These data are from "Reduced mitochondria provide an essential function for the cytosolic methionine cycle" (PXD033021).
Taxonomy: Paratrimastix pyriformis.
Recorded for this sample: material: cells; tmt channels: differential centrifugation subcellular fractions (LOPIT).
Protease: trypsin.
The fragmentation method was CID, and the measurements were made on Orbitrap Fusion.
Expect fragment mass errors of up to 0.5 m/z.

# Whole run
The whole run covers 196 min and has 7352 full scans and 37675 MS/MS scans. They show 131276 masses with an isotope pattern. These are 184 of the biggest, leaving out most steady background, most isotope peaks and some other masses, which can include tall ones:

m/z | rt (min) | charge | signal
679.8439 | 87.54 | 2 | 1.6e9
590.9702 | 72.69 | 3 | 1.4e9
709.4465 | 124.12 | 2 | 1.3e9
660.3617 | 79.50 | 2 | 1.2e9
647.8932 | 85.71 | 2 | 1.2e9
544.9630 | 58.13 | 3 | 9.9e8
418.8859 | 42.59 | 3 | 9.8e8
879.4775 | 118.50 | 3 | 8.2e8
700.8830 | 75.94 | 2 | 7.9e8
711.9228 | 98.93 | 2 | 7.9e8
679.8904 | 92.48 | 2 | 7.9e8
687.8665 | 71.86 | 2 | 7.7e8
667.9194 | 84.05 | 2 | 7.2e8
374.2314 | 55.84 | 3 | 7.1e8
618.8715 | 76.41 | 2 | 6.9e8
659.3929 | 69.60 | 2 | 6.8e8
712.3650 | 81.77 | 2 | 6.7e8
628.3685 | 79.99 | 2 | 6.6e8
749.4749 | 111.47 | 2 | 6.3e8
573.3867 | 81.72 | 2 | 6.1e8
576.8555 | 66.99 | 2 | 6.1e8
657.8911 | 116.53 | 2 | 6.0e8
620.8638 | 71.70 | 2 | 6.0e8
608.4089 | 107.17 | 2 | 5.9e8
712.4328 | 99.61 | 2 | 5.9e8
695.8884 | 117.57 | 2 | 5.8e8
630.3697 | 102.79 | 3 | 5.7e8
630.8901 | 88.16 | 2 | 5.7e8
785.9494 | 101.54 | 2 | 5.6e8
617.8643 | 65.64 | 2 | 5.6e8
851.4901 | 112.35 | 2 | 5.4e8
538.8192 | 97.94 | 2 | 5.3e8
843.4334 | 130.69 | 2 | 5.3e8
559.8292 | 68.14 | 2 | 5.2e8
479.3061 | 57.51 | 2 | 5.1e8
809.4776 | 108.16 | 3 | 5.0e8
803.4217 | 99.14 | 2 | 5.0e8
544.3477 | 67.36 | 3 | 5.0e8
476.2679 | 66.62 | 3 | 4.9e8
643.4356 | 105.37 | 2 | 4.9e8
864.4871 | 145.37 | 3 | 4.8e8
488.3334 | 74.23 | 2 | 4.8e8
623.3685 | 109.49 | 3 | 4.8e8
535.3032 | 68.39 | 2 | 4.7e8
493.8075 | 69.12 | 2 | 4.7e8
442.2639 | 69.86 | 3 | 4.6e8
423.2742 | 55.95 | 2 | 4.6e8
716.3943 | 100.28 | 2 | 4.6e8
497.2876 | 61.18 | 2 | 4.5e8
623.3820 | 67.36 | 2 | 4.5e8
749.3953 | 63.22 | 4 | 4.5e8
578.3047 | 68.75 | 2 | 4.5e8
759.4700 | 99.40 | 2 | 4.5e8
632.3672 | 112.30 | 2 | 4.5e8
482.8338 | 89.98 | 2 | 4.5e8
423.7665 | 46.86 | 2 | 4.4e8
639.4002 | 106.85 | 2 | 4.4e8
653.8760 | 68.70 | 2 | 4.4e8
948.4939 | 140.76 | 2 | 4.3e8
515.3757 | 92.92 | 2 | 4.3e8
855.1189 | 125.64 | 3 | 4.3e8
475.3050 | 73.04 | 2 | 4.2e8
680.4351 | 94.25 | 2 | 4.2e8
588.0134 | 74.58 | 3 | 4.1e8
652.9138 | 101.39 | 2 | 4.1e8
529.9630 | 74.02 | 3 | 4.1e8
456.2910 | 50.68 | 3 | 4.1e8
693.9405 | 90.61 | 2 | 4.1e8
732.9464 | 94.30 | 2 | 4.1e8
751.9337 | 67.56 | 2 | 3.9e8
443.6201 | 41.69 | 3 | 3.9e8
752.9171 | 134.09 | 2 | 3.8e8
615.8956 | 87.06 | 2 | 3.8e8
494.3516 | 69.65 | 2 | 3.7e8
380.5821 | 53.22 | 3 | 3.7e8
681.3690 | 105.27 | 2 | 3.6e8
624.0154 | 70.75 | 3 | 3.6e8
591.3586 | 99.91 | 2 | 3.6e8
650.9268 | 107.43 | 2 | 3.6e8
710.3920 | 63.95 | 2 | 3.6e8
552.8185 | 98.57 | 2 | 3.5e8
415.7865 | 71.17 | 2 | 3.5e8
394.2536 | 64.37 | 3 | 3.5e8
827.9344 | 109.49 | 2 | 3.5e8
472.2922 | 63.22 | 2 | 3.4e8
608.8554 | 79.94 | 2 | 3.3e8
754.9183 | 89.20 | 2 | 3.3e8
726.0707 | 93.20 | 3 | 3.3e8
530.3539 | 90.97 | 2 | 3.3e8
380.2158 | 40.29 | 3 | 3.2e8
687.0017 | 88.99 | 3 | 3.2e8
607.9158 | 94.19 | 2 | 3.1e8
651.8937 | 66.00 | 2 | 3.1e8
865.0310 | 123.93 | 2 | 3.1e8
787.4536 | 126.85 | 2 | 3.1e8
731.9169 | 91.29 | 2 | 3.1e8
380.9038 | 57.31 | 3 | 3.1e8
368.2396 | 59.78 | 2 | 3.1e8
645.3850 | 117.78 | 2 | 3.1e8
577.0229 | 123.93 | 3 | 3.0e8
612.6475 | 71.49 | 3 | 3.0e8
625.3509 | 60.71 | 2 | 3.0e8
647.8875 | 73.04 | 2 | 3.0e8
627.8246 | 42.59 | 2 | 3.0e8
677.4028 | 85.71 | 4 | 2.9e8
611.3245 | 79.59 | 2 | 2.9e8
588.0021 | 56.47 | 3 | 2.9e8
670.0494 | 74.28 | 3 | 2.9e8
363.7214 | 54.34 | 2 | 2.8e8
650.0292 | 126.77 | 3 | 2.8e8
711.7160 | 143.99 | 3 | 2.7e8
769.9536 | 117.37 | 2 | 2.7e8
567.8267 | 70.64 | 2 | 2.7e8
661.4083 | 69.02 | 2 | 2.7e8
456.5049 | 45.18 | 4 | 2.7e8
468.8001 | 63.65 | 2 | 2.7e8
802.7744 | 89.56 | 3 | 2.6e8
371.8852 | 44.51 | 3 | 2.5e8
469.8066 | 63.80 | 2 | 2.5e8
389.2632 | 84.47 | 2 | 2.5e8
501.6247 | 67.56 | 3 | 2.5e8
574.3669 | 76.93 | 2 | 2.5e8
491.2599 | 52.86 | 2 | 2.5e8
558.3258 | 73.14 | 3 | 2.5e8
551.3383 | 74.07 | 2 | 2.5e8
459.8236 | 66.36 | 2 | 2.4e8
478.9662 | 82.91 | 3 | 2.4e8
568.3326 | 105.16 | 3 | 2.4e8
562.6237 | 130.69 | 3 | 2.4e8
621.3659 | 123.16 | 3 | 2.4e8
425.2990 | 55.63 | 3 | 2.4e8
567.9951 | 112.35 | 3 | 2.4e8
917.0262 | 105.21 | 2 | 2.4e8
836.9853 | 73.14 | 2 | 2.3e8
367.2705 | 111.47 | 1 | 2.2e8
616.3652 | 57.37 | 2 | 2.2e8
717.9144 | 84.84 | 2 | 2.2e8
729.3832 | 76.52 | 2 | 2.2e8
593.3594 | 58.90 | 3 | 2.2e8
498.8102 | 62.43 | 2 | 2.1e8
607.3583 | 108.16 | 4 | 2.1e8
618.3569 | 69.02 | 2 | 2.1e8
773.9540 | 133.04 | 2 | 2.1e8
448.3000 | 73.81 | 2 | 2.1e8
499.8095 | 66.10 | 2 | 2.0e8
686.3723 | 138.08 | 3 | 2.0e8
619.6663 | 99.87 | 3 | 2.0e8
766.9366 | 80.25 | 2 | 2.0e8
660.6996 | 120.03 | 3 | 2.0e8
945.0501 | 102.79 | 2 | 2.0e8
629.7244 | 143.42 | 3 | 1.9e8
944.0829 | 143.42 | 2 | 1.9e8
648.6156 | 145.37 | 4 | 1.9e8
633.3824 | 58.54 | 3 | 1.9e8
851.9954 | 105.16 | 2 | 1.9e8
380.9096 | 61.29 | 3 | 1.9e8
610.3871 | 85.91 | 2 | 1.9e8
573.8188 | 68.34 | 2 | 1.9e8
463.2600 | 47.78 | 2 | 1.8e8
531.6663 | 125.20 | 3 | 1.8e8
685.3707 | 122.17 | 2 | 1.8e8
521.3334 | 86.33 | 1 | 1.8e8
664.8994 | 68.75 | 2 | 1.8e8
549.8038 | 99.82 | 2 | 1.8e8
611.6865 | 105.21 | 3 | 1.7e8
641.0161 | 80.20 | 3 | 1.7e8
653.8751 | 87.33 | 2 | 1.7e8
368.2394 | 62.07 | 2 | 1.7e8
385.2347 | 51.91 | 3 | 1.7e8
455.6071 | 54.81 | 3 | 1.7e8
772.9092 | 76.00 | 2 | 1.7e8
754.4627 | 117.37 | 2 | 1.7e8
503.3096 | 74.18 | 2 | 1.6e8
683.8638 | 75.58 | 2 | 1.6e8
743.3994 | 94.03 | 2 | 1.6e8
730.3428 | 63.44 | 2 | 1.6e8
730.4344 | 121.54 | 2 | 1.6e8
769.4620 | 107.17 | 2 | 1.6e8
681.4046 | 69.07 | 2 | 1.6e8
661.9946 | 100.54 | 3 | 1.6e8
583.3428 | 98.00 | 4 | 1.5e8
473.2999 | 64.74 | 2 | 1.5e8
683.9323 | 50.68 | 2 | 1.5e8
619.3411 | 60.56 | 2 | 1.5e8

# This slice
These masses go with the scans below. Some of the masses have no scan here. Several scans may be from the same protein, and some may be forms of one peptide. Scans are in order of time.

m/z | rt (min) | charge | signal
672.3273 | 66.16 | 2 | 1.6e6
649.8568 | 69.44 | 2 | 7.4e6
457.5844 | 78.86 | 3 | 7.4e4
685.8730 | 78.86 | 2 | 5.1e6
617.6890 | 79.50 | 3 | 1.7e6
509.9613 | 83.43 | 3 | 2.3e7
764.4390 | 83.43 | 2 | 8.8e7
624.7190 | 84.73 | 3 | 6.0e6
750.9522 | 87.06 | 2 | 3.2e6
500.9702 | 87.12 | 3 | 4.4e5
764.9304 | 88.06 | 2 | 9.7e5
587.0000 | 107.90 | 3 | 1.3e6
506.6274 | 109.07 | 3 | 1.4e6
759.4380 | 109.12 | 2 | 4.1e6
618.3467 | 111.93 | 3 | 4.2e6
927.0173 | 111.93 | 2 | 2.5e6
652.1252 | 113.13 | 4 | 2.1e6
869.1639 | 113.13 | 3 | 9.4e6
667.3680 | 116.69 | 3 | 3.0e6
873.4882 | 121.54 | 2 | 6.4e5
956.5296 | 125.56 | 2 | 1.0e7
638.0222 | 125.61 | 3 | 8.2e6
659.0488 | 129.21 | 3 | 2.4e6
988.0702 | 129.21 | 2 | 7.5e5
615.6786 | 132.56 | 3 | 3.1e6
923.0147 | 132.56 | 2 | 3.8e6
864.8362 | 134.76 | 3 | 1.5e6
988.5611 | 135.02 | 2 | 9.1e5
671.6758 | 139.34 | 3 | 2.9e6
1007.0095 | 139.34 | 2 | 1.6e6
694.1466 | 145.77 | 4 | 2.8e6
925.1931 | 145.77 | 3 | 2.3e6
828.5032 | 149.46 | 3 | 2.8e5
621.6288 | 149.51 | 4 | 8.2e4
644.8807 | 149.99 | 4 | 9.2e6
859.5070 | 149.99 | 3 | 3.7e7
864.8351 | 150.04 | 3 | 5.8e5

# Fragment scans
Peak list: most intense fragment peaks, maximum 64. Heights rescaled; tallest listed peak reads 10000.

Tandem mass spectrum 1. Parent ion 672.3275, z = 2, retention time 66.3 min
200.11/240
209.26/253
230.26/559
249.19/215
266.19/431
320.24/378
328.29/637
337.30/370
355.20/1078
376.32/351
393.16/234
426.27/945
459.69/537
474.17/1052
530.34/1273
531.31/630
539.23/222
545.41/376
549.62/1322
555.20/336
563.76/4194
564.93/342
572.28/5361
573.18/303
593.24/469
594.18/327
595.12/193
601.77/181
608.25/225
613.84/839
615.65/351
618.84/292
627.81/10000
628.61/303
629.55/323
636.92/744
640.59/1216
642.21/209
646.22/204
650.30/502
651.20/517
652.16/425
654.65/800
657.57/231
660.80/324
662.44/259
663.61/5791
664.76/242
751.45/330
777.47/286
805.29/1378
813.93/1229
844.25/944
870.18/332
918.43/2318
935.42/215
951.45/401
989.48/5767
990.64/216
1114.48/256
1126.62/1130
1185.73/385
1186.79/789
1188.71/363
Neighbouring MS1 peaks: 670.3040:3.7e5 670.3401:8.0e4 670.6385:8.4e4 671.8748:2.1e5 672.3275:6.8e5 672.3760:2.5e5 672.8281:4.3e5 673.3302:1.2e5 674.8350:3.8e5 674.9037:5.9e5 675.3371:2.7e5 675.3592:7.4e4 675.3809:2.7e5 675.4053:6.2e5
Top candidate: [TMT6plex]-EDAEMIAHQA
Match probability: 99%
What each peak is: 627.81 is b9^2+, 663.61 is precursor-18^2+, 989.48 is b7, 563.76 is b8^2+, 918.43 is b6, 805.29 is b5, 1126.62 is b8, 355.20 is y3, 474.17 is b2, 426.27 is y4, 545.41 is b3, 200.11 is y2-18, 539.23 is y5, 990.64 is b7 M+1, 646.22 is a4

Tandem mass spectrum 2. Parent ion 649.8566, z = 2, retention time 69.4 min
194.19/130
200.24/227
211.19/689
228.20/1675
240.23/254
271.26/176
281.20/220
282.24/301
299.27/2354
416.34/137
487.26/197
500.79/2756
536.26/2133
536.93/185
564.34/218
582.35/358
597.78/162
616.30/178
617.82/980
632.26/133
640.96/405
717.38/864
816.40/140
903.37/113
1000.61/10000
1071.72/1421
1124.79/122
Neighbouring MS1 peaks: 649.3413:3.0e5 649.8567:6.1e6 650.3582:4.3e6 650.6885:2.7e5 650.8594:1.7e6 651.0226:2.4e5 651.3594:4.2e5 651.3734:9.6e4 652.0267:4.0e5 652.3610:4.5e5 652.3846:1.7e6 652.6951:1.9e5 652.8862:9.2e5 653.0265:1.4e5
Top candidate: NLAPSVTEAQLR
Match probability: 99%
What each peak is: 1000.61 is y9, 500.79 is y9^2+, 299.27 is b3, 536.26 is y10^2+, 228.20 is b2, 1071.72 is y10, 717.38 is y6, 211.19 is b2-17, 640.96 is precursor-18^2+, 582.35 is b6, 282.24 is b3-17, 200.24 is a2, 281.20 is b3-18, 564.34 is b6-18, 487.26 is y4, 616.30 is y5, 416.34 is y3

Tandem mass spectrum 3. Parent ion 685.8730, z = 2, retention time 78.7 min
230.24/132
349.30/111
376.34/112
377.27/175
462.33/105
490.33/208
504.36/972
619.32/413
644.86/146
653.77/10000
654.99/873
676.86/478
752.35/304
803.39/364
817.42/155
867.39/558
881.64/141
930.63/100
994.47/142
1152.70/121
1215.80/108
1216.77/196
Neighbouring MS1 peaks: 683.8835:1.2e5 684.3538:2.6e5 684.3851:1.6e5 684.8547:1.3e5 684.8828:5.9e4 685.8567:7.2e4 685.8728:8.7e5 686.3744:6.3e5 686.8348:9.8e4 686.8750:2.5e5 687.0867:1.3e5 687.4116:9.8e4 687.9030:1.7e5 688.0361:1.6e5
Top candidate: [TMT6plex]-FIM[Oxidation]DN[Deamidated]GAK[TMT6plex]
Match probability: 99%
What each peak is: 504.36 is y3, 867.39 is b5, 676.86 is precursor-18^2+, 752.35 is b4, 490.33 is b2, 377.27 is b1, 376.34 is y1, 462.33 is a2

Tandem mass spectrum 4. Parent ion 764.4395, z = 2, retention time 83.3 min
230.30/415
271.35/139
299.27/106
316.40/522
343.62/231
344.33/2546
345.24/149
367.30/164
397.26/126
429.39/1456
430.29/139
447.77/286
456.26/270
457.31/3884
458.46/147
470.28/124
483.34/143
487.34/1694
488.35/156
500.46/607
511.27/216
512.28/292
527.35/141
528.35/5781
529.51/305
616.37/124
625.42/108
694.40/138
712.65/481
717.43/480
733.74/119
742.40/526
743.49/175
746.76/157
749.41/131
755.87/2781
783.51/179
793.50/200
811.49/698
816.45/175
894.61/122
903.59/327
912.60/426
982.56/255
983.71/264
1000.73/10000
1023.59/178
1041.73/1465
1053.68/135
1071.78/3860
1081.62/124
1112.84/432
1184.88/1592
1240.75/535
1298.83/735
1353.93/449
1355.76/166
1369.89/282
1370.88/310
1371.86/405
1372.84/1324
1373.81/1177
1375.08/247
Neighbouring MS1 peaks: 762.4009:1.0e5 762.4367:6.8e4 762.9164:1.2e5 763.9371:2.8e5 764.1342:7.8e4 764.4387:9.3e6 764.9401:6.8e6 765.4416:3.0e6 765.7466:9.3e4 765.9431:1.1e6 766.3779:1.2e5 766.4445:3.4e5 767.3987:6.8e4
Compared with scan 2, this peptide measures about 229.17 Da heavier. Recurring here: that scan's y4, y6, y9 and y10. Moved by the same mass: that scan's b2 to 457.31, b3 to 528.35, b6 to 811.49.
Top candidate: [TMT6plex]-NLAPSVTEAQLR
Match probability: 99%
What each peak is: 1000.73 is y9, 528.35 is b3, 457.31 is b2, 1071.78 is y10, 755.87 is precursor-18^2+, 344.33 is b1, 487.34 is y4, 1184.88 is y11, 1041.73 is b8, 429.39 is a2, 811.49 is b6, 500.46 is a3, 1240.75 is b10, 316.40 is a1, 712.65 is b5, 717.43 is y6, 1353.93 is b11, 1112.84 is b9, 912.60 is b7, 903.59 is y8, 529.51 is b3 M+1, 983.71 is y9-17, 982.56 is y9-18, 511.27 is b3-17, 488.35 is y4 M+1, 458.46 is b2 M+1

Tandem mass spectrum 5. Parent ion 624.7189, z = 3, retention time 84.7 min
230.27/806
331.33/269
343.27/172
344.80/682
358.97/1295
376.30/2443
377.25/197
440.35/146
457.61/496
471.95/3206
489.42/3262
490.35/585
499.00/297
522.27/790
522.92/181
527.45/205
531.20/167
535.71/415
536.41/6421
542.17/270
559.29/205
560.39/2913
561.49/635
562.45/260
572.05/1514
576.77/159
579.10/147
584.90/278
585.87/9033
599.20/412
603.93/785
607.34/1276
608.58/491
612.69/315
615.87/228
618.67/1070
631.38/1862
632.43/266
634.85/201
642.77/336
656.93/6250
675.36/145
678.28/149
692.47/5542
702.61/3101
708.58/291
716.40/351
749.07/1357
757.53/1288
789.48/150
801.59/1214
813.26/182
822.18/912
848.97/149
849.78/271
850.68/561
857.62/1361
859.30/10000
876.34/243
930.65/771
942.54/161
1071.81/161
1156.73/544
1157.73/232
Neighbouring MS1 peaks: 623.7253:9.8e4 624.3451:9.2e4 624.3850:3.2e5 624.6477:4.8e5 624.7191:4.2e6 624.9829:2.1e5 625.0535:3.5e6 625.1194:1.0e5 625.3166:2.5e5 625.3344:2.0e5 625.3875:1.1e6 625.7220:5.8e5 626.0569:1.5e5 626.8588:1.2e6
Top candidate: [TMT6plex]-EK[TMT6plex]PEEVAAALK[TMT6plex]
Match probability: 99%
What each peak is: 585.87 is b6^2+, 536.41 is b5^2+, 656.93 is b8^2+, 692.47 is b9^2+, 489.42 is y2, 471.95 is b4^2+, 702.61 is y5, 560.39 is y3, 376.30 is y1, 631.38 is y4, 749.07 is b10^2+, 358.97 is b2^2+, 757.53 is y10^2+, 801.59 is y6, 618.67 is precursor-18^3+, 930.65 is y7, 561.49 is y3 M+1, 490.35 is y2 M+1, 1156.73 is y9, 716.40 is b2, 331.33 is a1, 632.43 is y4 M+1, 1157.73 is y9 M+1, 527.45 is b5-18^2+, 377.25 is y1 M+1

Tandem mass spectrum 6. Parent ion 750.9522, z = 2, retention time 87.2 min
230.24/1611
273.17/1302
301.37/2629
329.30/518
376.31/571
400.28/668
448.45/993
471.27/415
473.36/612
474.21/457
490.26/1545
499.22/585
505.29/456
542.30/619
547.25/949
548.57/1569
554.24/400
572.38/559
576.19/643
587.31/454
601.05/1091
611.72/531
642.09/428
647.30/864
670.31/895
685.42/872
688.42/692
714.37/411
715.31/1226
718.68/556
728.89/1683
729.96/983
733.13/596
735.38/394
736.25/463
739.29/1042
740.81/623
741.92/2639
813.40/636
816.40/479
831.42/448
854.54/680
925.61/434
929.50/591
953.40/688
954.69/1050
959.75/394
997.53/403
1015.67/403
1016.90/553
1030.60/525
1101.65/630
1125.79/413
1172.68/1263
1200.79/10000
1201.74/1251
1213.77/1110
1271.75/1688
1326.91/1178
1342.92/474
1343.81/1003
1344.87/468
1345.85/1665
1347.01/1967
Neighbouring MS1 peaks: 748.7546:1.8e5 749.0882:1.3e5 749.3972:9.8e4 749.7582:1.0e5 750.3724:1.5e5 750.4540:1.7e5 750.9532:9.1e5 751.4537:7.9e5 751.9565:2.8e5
Top candidate: [TMT6plex]-APSSLQTTVVIR
Match probability: 99%
What each peak is: 1200.79 is y11, 741.92 is precursor-18^2+, 301.37 is b1, 273.17 is a1, 1201.74 is y11 M+1, 1326.91 is b11, 1213.77 is b10, 601.05 is y11^2+, 685.42 is b5, 688.42 is y6, 813.40 is b6, 572.38 is b4, 587.31 is y5, 1015.67 is b8, 997.53 is b8-18

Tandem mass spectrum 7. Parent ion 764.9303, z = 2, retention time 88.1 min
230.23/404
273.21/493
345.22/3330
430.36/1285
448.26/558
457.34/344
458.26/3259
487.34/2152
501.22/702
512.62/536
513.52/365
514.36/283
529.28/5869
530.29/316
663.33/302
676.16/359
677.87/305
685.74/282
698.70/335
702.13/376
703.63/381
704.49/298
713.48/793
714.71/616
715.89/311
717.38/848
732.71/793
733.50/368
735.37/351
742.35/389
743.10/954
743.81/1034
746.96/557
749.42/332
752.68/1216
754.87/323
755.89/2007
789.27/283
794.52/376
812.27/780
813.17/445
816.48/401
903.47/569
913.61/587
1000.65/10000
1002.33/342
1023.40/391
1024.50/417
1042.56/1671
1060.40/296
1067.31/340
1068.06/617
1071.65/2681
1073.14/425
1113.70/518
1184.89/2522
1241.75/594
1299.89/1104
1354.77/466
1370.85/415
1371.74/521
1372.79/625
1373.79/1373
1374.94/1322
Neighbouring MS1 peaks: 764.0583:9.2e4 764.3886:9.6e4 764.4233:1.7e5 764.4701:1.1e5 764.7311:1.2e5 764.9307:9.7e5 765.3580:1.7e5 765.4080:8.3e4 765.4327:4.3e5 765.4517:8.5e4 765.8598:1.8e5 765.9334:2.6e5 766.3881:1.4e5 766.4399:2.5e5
Compared with scan 4, the neutral mass is about 0.98 Da heavier. The peaks in common include scan 4's y4, y6, y8, y9, y10 and y11.
Top candidate: [TMT6plex]-N[Deamidated]LAPSVTEAQLR
Match probability: 99%
What each peak is: 1000.65 is y9, 529.28 is b3, 345.22 is b1, 458.26 is b2, 1071.65 is y10, 1184.89 is y11, 487.34 is y4, 755.89 is precursor-18^2+, 1042.56 is b8, 430.36 is a2, 717.38 is y6, 713.48 is b5, 1241.75 is b10, 913.61 is b7, 903.47 is y8, 1113.70 is b9, 1354.77 is b11, 1024.50 is b8-18, 816.48 is y7, 794.52 is b6-18, 530.29 is b3 M+1

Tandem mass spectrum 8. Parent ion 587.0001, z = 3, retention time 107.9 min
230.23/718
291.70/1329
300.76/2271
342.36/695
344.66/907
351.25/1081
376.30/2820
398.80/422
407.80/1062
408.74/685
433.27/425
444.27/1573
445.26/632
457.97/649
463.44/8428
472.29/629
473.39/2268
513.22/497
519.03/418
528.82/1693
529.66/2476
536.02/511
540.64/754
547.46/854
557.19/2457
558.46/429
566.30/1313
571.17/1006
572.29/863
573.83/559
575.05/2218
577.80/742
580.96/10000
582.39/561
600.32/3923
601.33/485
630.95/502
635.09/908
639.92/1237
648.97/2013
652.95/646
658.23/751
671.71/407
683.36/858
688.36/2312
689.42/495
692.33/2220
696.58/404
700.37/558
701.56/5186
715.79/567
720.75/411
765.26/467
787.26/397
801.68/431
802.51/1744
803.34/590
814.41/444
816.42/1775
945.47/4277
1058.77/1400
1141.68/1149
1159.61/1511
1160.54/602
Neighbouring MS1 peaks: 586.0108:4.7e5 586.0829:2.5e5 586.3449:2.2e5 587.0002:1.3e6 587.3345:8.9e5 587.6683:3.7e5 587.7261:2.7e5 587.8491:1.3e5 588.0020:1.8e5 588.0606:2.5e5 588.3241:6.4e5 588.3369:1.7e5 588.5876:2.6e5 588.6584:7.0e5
Top candidate: [TMT6plex]-VDLMQELTHSK[TMT6plex]
Match probability: 99%
What each peak is: 463.44 is y2, 701.56 is y4, 945.47 is b6, 600.32 is y3, 376.30 is y1, 529.66 is b7^2+, 557.19 is b3, 688.36 is b4, 300.76 is y3^2+, 473.39 is b6^2+, 692.33 is b10^2+, 648.97 is b9^2+, 816.42 is b5, 444.27 is b2, 1159.61 is b8, 639.92 is b9-18^2+, 351.25 is y4^2+, 407.80 is y5^2+, 344.66 is b4^2+, 683.36 is y4-18 or b10-18^2+, 472.29 is y6^2+, 1160.54 is b8 M+1, 715.79 is y10^2+, 582.39 is y3-18, 689.42 is b4 M+1, 601.33 is y3 M+1, 814.41 is y5, 398.80 is y5-18^2+

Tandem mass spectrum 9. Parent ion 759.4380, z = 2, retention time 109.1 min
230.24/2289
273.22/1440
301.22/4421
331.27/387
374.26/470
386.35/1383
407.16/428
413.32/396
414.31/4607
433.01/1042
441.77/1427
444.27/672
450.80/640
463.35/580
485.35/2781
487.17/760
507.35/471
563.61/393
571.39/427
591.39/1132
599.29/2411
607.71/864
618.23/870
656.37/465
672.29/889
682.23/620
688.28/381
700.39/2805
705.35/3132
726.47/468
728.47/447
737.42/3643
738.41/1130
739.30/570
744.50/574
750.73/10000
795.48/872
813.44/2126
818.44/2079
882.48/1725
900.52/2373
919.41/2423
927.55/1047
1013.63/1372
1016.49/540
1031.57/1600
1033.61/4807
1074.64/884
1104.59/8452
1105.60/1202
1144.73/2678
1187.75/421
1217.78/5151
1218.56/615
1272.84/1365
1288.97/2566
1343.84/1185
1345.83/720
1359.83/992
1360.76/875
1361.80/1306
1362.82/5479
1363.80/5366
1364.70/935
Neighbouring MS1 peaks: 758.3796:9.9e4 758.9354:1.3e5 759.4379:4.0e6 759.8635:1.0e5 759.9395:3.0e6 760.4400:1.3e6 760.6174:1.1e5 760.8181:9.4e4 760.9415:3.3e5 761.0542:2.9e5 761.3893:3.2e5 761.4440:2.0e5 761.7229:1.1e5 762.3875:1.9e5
Top candidate: [TMT6plex]-AIANTISMLQAR
Match probability: 99%
What each peak is: 750.73 is precursor-18^2+, 1104.59 is y10, 1217.78 is y11, 1033.61 is y9, 414.31 is b2, 301.22 is b1, 705.35 is y6, 700.39 is b5, 485.35 is b3, 1144.73 is b9, 919.41 is y8, 599.29 is b4, 900.52 is b7, 813.44 is b6, 818.44 is y7, 882.48 is b7-18, 1031.57 is b8, 273.22 is a1, 386.35 is a2, 1013.63 is b8-18, 1272.84 is b10, 1105.60 is y10 M+1, 1343.84 is b11, 795.48 is b6-18, 618.23 is y5, 487.17 is y4, 1016.49 is y9-17, 374.26 is y3, 571.39 is a4, 688.28 is y6-17

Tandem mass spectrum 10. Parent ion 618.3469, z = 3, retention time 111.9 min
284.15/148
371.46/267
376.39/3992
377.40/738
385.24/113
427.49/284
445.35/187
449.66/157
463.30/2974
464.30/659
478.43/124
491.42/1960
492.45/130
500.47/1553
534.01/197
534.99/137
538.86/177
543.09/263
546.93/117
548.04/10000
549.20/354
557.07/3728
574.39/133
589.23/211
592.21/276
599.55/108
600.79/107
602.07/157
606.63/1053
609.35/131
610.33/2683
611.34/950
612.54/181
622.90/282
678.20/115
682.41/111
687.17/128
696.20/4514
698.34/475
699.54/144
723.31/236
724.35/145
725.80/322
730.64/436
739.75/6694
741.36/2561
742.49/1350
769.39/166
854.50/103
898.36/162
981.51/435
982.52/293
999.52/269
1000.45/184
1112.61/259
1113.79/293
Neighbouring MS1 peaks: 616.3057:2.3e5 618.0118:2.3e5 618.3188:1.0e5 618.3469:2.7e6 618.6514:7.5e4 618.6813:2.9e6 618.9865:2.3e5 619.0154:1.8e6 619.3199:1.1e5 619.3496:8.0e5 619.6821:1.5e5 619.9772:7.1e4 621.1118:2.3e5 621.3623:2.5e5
Top candidate: [TMT6plex]-NTPGVAETIMFSK[TMT6plex]
Match probability: 99%
What each peak is: 548.04 is b9-18^2+, 739.75 is b12^2+, 696.20 is b11^2+, 376.39 is b6-18^2+ or y1, 557.07 is b9^2+, 463.30 is y2, 610.33 is y3, 741.36 is y4, 491.42 is b8-18^2+, 500.47 is b8^2+, 742.49 is y4 M+1, 611.34 is y3 M+1, 464.30 is y2 M+1, 698.34 is b5, 981.51 is b8-18, 982.52 is b8-18 M+1, 999.52 is b8, 1112.61 is b9, 723.31 is y4-18, 1000.45 is b8 M+1, 769.39 is b6, 724.35 is y4-18 M+1, 699.54 is b5 M+1

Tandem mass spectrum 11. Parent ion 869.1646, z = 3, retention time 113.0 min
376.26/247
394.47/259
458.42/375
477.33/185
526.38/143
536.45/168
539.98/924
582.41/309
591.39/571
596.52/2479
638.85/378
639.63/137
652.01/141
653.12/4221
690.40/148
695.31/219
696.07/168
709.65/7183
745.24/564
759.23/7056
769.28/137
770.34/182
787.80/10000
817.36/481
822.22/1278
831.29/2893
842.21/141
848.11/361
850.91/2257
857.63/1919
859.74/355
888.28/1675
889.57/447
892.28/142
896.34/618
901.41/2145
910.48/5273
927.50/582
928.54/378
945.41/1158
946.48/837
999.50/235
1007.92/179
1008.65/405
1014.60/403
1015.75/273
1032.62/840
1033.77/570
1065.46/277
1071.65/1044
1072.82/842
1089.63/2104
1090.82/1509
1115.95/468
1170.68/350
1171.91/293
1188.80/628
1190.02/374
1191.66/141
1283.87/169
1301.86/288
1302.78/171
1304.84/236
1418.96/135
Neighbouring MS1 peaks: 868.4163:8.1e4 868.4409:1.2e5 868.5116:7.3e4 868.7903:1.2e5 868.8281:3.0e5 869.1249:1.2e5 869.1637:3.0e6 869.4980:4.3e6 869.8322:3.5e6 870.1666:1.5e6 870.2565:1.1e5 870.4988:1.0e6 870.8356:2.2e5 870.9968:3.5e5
Top candidate: [TMT6plex]-NIYTHGYLILVGSGTPVNTK[TMT6plex]
Match probability: 99%
What each peak is: 787.80 is b12^2+ or y5, 709.65 is b10^2+, 759.23 is b11^2+, 910.48 is b15^2+, 653.12 is b9^2+, 831.29 is b13^2+, 596.52 is b8^2+, 850.91 is b14-18^2+ or b14-17^2+, 901.41 is b15-18^2+ or b15-17^2+, 1089.63 is y9, 888.28 is y6, 1090.82 is y9 M+1, 822.22 is b13-18^2+, 945.41 is y7, 1071.65 is y9-18, 539.98 is b7^2+, 1072.82 is y9-18 M+1, 1032.62 is y8, 946.48 is y7 M+1, 1188.80 is y10, 927.50 is y7-18, 591.39 is y3, 1033.77 is y8 M+1, 1115.95 is b19^2+, 1014.60 is y8-18, 458.42 is b6^2+, 859.74 is b14^2+, 1170.68 is y10-18, 1301.86 is y11, 1015.75 is y8-18 M+1, 394.47 is y5^2+, 376.26 is y1, 1304.84 is b9, 1302.78 is y11 M+1, 1191.66 is b8

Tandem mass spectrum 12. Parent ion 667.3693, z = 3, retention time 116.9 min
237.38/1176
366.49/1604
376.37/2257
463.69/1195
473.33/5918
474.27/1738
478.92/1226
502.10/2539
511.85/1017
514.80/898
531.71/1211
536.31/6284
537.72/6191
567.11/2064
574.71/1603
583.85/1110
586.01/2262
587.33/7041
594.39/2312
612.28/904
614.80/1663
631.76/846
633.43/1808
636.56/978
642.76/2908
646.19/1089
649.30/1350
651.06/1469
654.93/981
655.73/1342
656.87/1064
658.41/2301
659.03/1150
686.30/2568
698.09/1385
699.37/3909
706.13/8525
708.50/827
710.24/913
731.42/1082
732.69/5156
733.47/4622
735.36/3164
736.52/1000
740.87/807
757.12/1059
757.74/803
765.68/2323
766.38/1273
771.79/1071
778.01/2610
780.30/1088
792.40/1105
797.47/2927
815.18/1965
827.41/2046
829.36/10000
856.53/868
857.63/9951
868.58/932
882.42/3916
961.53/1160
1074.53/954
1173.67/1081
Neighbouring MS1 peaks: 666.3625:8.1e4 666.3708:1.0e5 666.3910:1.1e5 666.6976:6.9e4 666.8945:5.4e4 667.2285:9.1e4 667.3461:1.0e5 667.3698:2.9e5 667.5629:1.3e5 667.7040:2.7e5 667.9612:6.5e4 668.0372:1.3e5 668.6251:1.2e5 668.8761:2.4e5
Top candidate: [TMT6plex]-QYTIPEIVQYC[Carbamidomethyl]K[TMT6plex]
Match probability: 99%
What each peak is: 587.33 is b8^2+, 536.31 is y2, 537.72 is b7^2+, 732.69 is b10^2+, 699.37 is y3, 735.36 is b4, 594.39 is a3, 376.37 is y1, 827.41 is y4, 633.43 is y8^2+, 961.53 is b6, 1173.67 is b8, 736.52 is b4 M+1, 1074.53 is b7, 740.87 is y10^2+

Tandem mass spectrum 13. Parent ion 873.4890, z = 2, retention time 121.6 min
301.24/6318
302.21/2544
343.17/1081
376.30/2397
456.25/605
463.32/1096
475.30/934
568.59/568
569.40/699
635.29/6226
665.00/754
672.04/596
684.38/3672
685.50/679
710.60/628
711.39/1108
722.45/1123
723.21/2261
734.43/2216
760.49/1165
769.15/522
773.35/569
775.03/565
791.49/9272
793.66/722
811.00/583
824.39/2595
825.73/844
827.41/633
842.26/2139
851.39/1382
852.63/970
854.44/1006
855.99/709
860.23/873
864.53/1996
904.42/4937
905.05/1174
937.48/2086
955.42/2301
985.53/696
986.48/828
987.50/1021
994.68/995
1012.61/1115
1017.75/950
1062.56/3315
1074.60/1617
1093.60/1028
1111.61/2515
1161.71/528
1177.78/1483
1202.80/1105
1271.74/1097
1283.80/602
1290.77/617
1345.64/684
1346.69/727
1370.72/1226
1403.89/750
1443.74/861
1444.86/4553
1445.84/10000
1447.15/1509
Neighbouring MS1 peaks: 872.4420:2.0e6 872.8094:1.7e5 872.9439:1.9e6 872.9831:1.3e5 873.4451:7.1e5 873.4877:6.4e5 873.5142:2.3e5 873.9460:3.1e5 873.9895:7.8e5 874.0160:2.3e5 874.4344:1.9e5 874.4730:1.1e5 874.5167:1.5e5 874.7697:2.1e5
Top candidate: SVDLEQGILGVC[Carbamidomethyl]VK[TMT6plex]
Match probability: 99%
What each peak is: 791.49 is y5, 635.29 is y3, 904.42 is y6, 1444.86 is y11, 824.39 is b8-18, 1111.61 is b11, 376.30 is y1, 955.42 is b9, 723.21 is y11^2+, 734.43 is y4, 842.26 is b8, 937.48 is b9-18, 864.53 is precursor-18^2+, 1074.60 is y8, 1370.72 is b13, 1012.61 is b10, 711.39 is b7-18, 1202.80 is y9, 1271.74 is b12, 1093.60 is b11-18, 994.68 is b10-18, 1017.75 is y7, 475.30 is y2, 773.35 is y5-18

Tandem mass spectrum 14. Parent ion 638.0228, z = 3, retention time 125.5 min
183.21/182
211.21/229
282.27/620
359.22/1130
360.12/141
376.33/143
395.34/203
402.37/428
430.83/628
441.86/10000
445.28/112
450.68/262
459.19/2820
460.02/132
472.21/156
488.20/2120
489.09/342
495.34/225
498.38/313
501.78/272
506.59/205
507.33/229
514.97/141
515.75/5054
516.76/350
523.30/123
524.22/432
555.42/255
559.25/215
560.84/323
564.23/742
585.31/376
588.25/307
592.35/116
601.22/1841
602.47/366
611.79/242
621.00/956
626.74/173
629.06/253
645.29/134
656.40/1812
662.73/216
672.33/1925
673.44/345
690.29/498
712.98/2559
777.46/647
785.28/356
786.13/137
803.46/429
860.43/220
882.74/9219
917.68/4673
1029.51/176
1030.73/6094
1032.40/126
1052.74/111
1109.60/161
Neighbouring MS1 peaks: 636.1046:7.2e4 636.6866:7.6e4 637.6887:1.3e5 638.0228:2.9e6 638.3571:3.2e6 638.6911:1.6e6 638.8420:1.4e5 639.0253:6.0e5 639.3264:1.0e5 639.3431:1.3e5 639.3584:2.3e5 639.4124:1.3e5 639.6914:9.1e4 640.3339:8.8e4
Top candidate: [TMT6plex]-QNSMLGGLPIAIEPSR
Match probability: 99%
What each peak is: 441.86 is y8^2+, 882.74 is y8, 1030.73 is b8, 515.75 is b8^2+, 917.68 is b7, 459.19 is b7^2+, 712.98 is b12^2+, 488.20 is y4, 672.33 is y6, 601.22 is y5, 656.40 is b11^2+, 359.22 is y3, 621.00 is b10^2+, 564.23 is b9^2+, 777.46 is b13^2+, 690.29 is b4, 803.46 is b5, 673.44 is y6 M+1, 489.09 is y4 M+1, 498.38 is y9^2+, 860.43 is b6, 559.25 is b3, 360.12 is y3 M+1

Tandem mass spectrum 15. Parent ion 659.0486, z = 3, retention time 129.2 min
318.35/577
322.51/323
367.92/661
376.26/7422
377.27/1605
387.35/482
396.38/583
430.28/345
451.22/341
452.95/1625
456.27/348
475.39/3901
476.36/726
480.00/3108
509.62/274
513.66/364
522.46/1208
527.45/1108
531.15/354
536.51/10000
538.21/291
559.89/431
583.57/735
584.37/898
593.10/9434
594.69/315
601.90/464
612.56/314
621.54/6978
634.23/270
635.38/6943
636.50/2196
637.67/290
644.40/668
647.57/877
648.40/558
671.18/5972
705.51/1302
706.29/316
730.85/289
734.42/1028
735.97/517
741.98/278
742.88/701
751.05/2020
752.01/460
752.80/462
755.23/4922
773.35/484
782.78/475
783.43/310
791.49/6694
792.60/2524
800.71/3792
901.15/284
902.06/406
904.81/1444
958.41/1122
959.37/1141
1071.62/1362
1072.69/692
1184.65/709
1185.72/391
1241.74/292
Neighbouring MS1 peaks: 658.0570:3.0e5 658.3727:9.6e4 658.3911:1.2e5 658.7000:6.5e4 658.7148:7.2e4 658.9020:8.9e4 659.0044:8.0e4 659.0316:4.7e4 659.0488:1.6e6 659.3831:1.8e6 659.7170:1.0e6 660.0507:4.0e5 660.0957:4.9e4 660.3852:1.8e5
Against scan 13, the neutral mass is about 229.16 Da heavier. Shared peaks include that scan's y1, y2, y3, y4 and y5. Shifted by that mass: that scan's b8 to 1071.62, b9 to 1184.65, b10 to 1241.74.
Top candidate: [TMT6plex]-SVDLEQGILGVC[Carbamidomethyl]VK[TMT6plex]
Match probability: 99%
What each peak is: 536.51 is b8^2+, 593.10 is b9^2+, 376.26 is y1, 621.54 is b10^2+, 635.38 is y3, 791.49 is y5, 671.18 is b11^2+, 475.39 is y2, 800.71 is b13^2+, 480.00 is b7^2+, 792.60 is y5 M+1, 636.50 is y3 M+1, 751.05 is b12^2+, 452.95 is y6^2+, 377.27 is y1 M+1, 1071.62 is b8, 958.41 is b7, 527.45 is b8-18^2+, 734.42 is y4, 476.36 is y2 M+1, 1184.65 is b9, 1072.69 is b8 M+1, 644.40 is b4, 396.38 is y5^2+, 318.35 is y3^2+, 773.35 is b5, 601.90 is y9^2+, 1241.74 is b10, 741.98 is b12-18^2+

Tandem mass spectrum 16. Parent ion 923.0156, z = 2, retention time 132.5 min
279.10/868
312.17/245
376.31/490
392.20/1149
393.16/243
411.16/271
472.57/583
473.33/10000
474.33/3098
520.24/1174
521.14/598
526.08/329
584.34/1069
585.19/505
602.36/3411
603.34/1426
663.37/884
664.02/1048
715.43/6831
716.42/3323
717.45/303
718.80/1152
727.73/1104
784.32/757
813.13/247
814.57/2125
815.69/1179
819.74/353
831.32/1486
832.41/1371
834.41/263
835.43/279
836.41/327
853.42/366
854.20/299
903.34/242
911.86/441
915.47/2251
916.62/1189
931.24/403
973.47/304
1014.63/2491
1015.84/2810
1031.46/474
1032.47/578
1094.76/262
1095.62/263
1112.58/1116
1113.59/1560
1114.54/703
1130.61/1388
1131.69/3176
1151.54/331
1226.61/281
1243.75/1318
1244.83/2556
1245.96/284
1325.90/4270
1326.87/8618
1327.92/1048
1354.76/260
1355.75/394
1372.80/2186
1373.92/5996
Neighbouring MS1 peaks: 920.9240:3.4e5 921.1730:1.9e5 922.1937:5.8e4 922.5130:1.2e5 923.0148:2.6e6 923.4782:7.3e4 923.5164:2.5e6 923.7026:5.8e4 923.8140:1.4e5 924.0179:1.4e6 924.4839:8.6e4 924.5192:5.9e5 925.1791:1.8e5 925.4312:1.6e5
Top candidate: DYLQPDVVTVLEPK[TMT6plex]
Match probability: 99%
What each peak is: 473.33 is y2, 715.43 is y4, 1325.90 is y10, 602.36 is y3, 716.42 is y4 M+1, 474.33 is y2 M+1, 1014.63 is y7, 915.47 is y6, 1372.80 is b12, 814.57 is y5, 1113.59 is b10-17 or y8, 831.32 is b7, 603.34 is y3 M+1, 1130.61 is b10, 1243.75 is b11, 916.62 is y6 M+1, 815.69 is y5 M+1, 520.24 is b4, 392.20 is b3, 1112.58 is b10-18, 727.73 is y11^2+, 584.34 is y3-18, 663.37 is y10^2+, 279.10 is b2, 585.19 is y3-18 M+1, 376.31 is y1, 1031.46 is b9, 1355.75 is b12-17, 1226.61 is b11-17, 1095.62 is y8-18, 1354.76 is b12-18, 393.16 is b3 M+1

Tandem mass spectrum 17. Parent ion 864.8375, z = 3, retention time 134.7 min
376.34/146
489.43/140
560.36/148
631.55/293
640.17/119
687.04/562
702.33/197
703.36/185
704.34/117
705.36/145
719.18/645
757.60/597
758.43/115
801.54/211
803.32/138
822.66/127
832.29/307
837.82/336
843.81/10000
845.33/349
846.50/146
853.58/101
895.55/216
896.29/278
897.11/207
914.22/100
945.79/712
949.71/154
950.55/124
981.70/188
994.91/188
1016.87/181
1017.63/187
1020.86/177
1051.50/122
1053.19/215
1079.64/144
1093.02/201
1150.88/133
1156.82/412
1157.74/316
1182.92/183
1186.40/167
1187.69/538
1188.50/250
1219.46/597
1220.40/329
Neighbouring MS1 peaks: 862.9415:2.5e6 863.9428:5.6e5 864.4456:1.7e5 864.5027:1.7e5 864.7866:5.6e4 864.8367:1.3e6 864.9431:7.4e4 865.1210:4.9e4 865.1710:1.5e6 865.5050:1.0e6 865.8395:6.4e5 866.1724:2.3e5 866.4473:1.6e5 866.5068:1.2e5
Compared with scan 5, the neutral mass is about 720.36 Da heavier. Shared peaks include that scan's y4, y6, y9 and y10^2+. Shifted by that mass, divided by the ion's charge: scan 5's b2^2+ to 719.18 (b8^2+ here), b4^2+ to 832.29 (b10^2+ here).
Top candidate: [TMT6plex]-DM[Oxidation]LVVFEK[TMT6plex]PEEVAAALK[TMT6plex]
Match probability: 99%
What each peak is: 719.18 is b8^2+, 757.60 is y10^2+, 1156.82 is y9, 1157.74 is y9 M+1, 832.29 is b10^2+, 631.55 is y4, 895.55 is y12^2+, 801.54 is y6

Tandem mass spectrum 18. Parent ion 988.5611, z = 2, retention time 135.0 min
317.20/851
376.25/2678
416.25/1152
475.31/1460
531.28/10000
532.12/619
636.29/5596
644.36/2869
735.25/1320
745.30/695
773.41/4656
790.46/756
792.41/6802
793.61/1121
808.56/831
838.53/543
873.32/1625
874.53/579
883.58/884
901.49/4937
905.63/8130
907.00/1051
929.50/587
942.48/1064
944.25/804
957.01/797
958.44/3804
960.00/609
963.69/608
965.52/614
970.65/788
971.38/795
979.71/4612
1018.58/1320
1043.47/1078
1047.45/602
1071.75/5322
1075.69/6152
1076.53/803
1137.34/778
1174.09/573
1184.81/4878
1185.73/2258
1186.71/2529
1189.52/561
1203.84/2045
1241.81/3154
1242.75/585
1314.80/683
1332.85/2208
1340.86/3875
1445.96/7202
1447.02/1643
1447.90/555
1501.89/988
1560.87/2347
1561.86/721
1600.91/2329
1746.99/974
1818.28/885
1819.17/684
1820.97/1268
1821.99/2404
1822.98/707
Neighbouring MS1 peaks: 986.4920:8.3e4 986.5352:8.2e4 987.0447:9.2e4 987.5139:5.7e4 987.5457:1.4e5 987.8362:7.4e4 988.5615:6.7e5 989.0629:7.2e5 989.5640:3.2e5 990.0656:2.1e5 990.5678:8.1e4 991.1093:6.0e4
Top candidate: unassigned

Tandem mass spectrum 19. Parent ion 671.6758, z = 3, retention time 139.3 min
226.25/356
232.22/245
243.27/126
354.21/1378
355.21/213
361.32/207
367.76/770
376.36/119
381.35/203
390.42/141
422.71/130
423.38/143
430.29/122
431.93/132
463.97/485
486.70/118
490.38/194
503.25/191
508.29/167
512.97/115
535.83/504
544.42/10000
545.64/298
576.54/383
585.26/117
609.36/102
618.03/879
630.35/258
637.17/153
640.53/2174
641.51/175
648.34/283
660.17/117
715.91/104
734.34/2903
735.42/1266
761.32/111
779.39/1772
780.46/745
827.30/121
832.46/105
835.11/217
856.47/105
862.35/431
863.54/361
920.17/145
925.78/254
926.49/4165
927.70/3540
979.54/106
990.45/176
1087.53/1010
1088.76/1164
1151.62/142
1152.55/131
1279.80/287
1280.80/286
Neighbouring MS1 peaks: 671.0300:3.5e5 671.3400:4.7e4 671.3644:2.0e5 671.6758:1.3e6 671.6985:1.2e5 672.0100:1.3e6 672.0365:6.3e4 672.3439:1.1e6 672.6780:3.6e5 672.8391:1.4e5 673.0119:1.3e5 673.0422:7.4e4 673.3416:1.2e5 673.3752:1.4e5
Top candidate: [TMT6plex]-LFASMFPQQPEFEGR
Match probability: 99%
What each peak is: 544.42 is y9^2+, 926.49 is b6, 734.34 is y6, 640.53 is b9^2+, 779.39 is b5, 735.42 is y6 M+1, 1087.53 is y9, 618.03 is y10^2+, 367.76 is y6^2+, 780.46 is b5 M+1, 862.35 is y7, 576.54 is b8^2+, 1279.80 is b9, 1280.80 is b9 M+1, 648.34 is b4, 630.35 is b4-18, 232.22 is y2, 361.32 is y3, 990.45 is y8, 1151.62 is b8, 1152.55 is b8 M+1

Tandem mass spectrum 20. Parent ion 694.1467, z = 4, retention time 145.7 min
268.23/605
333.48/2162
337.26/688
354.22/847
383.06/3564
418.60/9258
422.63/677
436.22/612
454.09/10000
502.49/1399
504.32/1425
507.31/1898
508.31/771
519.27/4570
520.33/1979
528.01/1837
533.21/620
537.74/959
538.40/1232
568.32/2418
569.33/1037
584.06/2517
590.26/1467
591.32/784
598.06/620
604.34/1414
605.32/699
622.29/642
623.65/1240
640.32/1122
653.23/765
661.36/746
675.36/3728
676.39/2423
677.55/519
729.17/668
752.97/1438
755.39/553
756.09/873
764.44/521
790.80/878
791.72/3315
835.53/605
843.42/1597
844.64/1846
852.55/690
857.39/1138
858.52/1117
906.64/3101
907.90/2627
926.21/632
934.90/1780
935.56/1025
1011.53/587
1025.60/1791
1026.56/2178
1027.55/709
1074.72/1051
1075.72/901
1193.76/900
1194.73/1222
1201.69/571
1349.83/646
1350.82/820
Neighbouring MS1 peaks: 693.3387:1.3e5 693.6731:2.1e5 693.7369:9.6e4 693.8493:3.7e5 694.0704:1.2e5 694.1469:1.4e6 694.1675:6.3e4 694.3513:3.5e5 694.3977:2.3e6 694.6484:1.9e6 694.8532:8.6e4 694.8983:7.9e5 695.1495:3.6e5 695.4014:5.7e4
Top candidate: [TMT6plex]-AVPAPVAAPAPAPVAAPAPAPVAAPQQF
Match probability: 90%
What each peak is: 454.09 is b8^2+, 519.27 is y4, 906.64 is b8, 568.32 is b4, 520.33 is y4 M+1, 1025.60 is y10, 590.26 is y5, 502.49 is b9^2+, 857.39 is y8, 1074.72 is b10, 569.33 is b4 M+1, 1075.72 is b10 M+1, 1193.76 is y12, 661.36 is y6, 835.53 is b7, 755.39 is b15^2+, 764.44 is b6

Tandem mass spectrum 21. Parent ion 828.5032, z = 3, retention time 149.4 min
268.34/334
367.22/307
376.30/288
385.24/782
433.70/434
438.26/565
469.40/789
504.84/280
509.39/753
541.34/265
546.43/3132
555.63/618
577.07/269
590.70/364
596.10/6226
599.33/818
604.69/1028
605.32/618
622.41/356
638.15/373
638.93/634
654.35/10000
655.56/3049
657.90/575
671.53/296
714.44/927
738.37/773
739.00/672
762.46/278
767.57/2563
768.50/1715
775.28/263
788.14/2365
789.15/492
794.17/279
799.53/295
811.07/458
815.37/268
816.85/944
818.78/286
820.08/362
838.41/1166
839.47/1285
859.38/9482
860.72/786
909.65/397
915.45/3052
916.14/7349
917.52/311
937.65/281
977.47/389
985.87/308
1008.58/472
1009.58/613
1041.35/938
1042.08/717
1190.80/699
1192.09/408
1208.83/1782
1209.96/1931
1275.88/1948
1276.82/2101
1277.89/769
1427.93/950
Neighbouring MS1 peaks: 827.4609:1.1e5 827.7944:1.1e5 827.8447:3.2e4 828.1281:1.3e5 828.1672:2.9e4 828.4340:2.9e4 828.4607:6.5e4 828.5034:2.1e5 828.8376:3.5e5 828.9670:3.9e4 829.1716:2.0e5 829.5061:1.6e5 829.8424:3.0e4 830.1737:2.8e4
Top candidate: [TMT6plex]-AQAVPVAAATVPAVVAALPTAPLR
Match probability: 90%
What each peak is: 654.35 is y6, 859.38 is b17^2+, 915.45 is b18^2+, 767.57 is y7, 788.14 is b15^2+, 1275.88 is y13, 1208.83 is b11, 838.41 is y8, 1041.35 is b21-18^2+, 599.33 is b4, 385.24 is y3, 438.26 is y4-18, 367.22 is y3-18, 937.65 is b8

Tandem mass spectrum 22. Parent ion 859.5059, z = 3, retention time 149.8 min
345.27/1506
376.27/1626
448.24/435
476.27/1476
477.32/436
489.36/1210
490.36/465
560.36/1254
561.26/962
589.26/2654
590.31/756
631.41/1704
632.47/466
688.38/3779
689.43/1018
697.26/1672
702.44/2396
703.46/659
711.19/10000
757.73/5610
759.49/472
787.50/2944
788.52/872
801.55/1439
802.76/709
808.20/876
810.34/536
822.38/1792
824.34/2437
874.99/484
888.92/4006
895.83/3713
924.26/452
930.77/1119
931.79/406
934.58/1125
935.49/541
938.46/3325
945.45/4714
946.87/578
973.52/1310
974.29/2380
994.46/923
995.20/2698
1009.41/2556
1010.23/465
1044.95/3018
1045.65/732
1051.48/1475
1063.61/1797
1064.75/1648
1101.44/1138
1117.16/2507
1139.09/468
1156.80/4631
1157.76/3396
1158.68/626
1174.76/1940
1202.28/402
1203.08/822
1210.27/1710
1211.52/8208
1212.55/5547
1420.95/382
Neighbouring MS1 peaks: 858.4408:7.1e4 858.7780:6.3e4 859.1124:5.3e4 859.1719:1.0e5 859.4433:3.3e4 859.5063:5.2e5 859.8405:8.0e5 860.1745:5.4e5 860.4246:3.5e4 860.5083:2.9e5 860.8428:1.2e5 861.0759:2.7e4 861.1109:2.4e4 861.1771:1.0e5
Against scan 17, this peptide measures about 15.99 Da lighter. Shared peaks include scan 17's y4, y6, y9, y10^2+ and y12^2+. Shifted by that mass, divided by the ion's charge: scan 17's b8^2+ to 711.19, b10^2+ to 824.34.
Top candidate: [TMT6plex]-DMLVVFEK[TMT6plex]PEEVAAALK[TMT6plex]
Match probability: 99%
What each peak is: 711.19 is b8^2+, 757.73 is y10^2+, 945.45 is y13^2+, 1156.80 is y9, 888.92 is b11^2+, 688.38 is b4, 895.83 is y12^2+, 1157.76 is y9 M+1, 938.46 is b12^2+, 1044.95 is b15^2+, 787.50 is b5, 589.26 is b3, 1009.41 is b14^2+, 1117.16 is y16^2+, 824.34 is b10^2+, 702.44 is y5, 1063.61 is b7, 822.38 is y11^2+, 631.41 is y4, 376.27 is y1, 345.27 is b1, 476.27 is b2, 1051.48 is y15^2+, 801.55 is y6, 973.52 is b13^2+, 560.36 is y3, 489.36 is y2, 1101.44 is b16^2+, 934.58 is b6, 930.77 is y7, 689.43 is b4 M+1, 994.46 is y14^2+, 788.52 is b5 M+1, 590.31 is b3 M+1, 1045.65 is b7-18, 703.46 is y5 M+1, 935.49 is b6 M+1, 632.47 is y4 M+1, 490.36 is y2 M+1, 477.32 is b2 M+1, 448.24 is a2, 931.79 is y7 M+1, 1420.95 is b8

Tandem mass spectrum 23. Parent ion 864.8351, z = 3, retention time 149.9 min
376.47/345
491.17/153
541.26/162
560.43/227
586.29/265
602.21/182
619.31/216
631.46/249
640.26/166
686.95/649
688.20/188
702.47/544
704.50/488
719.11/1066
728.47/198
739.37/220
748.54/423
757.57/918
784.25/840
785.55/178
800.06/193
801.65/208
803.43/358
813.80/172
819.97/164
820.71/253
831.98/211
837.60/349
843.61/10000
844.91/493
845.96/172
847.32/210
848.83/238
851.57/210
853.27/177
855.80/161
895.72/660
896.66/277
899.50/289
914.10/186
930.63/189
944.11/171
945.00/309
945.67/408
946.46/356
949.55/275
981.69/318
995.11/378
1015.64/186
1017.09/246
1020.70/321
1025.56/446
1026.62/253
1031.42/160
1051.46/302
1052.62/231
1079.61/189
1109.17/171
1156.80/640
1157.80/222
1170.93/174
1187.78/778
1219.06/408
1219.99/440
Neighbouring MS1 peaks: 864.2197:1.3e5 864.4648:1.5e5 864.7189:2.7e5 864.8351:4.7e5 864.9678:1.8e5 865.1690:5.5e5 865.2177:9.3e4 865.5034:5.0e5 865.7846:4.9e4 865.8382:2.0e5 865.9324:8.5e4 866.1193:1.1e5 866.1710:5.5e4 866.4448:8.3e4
Same precursor as scan 17, but 15 min later. Shared peaks include scan 17's b8^2+, y4, y6, y9, y10^2+ and y12^2+.
Top candidate: [TMT6plex]-DM[Oxidation]LVVFEK[TMT6plex]PEEVAAALK[TMT6plex]
Match probability: 99%
What each peak is: 719.11 is b8^2+, 757.57 is y10^2+, 895.72 is y12^2+, 1156.80 is y9, 702.47 is y5, 704.50 is b4, 803.43 is b5, 376.47 is y1, 981.69 is b13^2+, 1051.46 is y15^2+, 631.46 is y4, 560.43 is y3, 1157.80 is y9 M+1, 801.65 is y6

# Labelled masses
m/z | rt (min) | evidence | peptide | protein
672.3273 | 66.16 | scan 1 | [TMT6plex]-EDAEMIAHQA | Ribosome production factor 1 (A0ABQ8UI52)
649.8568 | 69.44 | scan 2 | NLAPSVTEAQLR | Ribosome production factor 1 (A0ABQ8UI52)
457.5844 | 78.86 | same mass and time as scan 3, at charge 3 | [TMT6plex]-FIM[Oxidation]DN[Deamidated]GAK[TMT6plex] | 40S ribosomal protein S3 (A0ABQ8ULE9)
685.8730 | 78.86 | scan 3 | [TMT6plex]-FIM[Oxidation]DN[Deamidated]GAK[TMT6plex] | 40S ribosomal protein S3 (A0ABQ8ULE9)
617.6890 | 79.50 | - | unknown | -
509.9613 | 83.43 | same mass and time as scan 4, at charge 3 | [TMT6plex]-NLAPSVTEAQLR | Ribosome production factor 1 (A0ABQ8UI52)
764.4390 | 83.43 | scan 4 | [TMT6plex]-NLAPSVTEAQLR | Ribosome production factor 1 (A0ABQ8UI52)
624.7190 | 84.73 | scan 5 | [TMT6plex]-EK[TMT6plex]PEEVAAALK[TMT6plex] | Ribosome production factor 1 (A0ABQ8UI52)
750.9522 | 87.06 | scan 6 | [TMT6plex]-APSSLQTTVVIR | Ribosome production factor 1 (A0ABQ8UI52)
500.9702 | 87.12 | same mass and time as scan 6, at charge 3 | [TMT6plex]-APSSLQTTVVIR | Ribosome production factor 1 (A0ABQ8UI52)
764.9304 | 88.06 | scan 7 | [TMT6plex]-N[Deamidated]LAPSVTEAQLR | Ribosome production factor 1 (A0ABQ8UI52)
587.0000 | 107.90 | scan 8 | [TMT6plex]-VDLMQELTHSK[TMT6plex] | Ribosome production factor 1 (A0ABQ8UI52)
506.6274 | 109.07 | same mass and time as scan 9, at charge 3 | [TMT6plex]-AIANTISMLQAR | Ribosome production factor 1 (A0ABQ8UI52)
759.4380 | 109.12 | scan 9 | [TMT6plex]-AIANTISMLQAR | Ribosome production factor 1 (A0ABQ8UI52)
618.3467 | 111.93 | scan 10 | [TMT6plex]-NTPGVAETIMFSK[TMT6plex] | Ribosome production factor 1 (A0ABQ8UI52)
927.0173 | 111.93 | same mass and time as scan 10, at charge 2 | [TMT6plex]-NTPGVAETIMFSK[TMT6plex] | Ribosome production factor 1 (A0ABQ8UI52)
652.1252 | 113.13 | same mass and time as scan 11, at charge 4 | [TMT6plex]-NIYTHGYLILVGSGTPVNTK[TMT6plex] | Ribosome production factor 1 (A0ABQ8UI52)
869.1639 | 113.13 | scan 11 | [TMT6plex]-NIYTHGYLILVGSGTPVNTK[TMT6plex] | Ribosome production factor 1 (A0ABQ8UI52)
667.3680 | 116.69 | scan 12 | [TMT6plex]-QYTIPEIVQYC[Carbamidomethyl]K[TMT6plex] | Ribosome production factor 1 (A0ABQ8UI52)
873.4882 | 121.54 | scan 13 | SVDLEQGILGVC[Carbamidomethyl]VK[TMT6plex] | 40S ribosomal protein S3 (A0ABQ8ULE9)
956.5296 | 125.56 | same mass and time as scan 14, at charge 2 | [TMT6plex]-QNSMLGGLPIAIEPSR | Ribosome production factor 1 (A0ABQ8UI52)
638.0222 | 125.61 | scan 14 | [TMT6plex]-QNSMLGGLPIAIEPSR | Ribosome production factor 1 (A0ABQ8UI52)
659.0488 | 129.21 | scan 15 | [TMT6plex]-SVDLEQGILGVC[Carbamidomethyl]VK[TMT6plex] | 40S ribosomal protein S3 (A0ABQ8ULE9)
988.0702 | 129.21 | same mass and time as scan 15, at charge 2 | [TMT6plex]-SVDLEQGILGVC[Carbamidomethyl]VK[TMT6plex] | 40S ribosomal protein S3 (A0ABQ8ULE9)
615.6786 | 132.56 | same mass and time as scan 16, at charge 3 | DYLQPDVVTVLEPK[TMT6plex] | 40S ribosomal protein S3 (A0ABQ8ULE9)
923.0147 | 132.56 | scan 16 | DYLQPDVVTVLEPK[TMT6plex] | 40S ribosomal protein S3 (A0ABQ8ULE9)
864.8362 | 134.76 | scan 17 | [TMT6plex]-DM[Oxidation]LVVFEK[TMT6plex]PEEVAAALK[TMT6plex] | Ribosome production factor 1 (A0ABQ8UI52)
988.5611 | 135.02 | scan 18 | unknown | -
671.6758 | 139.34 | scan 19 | [TMT6plex]-LFASMFPQQPEFEGR | Ribosome production factor 1 (A0ABQ8UI52)
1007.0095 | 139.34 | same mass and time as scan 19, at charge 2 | [TMT6plex]-LFASMFPQQPEFEGR | Ribosome production factor 1 (A0ABQ8UI52)
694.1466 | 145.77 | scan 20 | [TMT6plex]-AVPAPVAAPAPAPVAAPAPAPVAAPQQF | 40S ribosomal protein S3 (A0ABQ8ULE9)
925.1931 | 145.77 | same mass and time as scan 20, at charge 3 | [TMT6plex]-AVPAPVAAPAPAPVAAPAPAPVAAPQQF | 40S ribosomal protein S3 (A0ABQ8ULE9)
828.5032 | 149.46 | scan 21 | [TMT6plex]-AQAVPVAAATVPAVVAALPTAPLR | Ribosome production factor 1 (A0ABQ8UI52)
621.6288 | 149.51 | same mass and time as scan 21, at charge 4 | [TMT6plex]-AQAVPVAAATVPAVVAALPTAPLR | Ribosome production factor 1 (A0ABQ8UI52)
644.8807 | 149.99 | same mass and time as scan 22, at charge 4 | [TMT6plex]-DMLVVFEK[TMT6plex]PEEVAAALK[TMT6plex] | Ribosome production factor 1 (A0ABQ8UI52)
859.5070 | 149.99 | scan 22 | [TMT6plex]-DMLVVFEK[TMT6plex]PEEVAAALK[TMT6plex] | Ribosome production factor 1 (A0ABQ8UI52)
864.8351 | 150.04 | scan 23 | [TMT6plex]-DM[Oxidation]LVVFEK[TMT6plex]PEEVAAALK[TMT6plex] | Ribosome production factor 1 (A0ABQ8UI52)

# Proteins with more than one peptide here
- Scans 1, 2, 4, 5, 6, 7, 8, 9, 10, 11, 12, 14, 17, 19, 21, 22 and 23: 13 peptides of Ribosome production factor 1 (PAPYR_6219, A0ABQ8UI52). These scans cover residues 116-127, 202-216, 291-302, 334-362, 365-376, 567-583, 637-660, 664-674 and 753-794 of its 1488 residues.
- Scans 3, 13, 15, 16 and 20: 4 peptides of 40S ribosomal protein S3 (PAPYR_4798, A0ABQ8ULE9). These scans cover residues 127-134, 176-189, 203-216 and 237-264 of its 264 residues.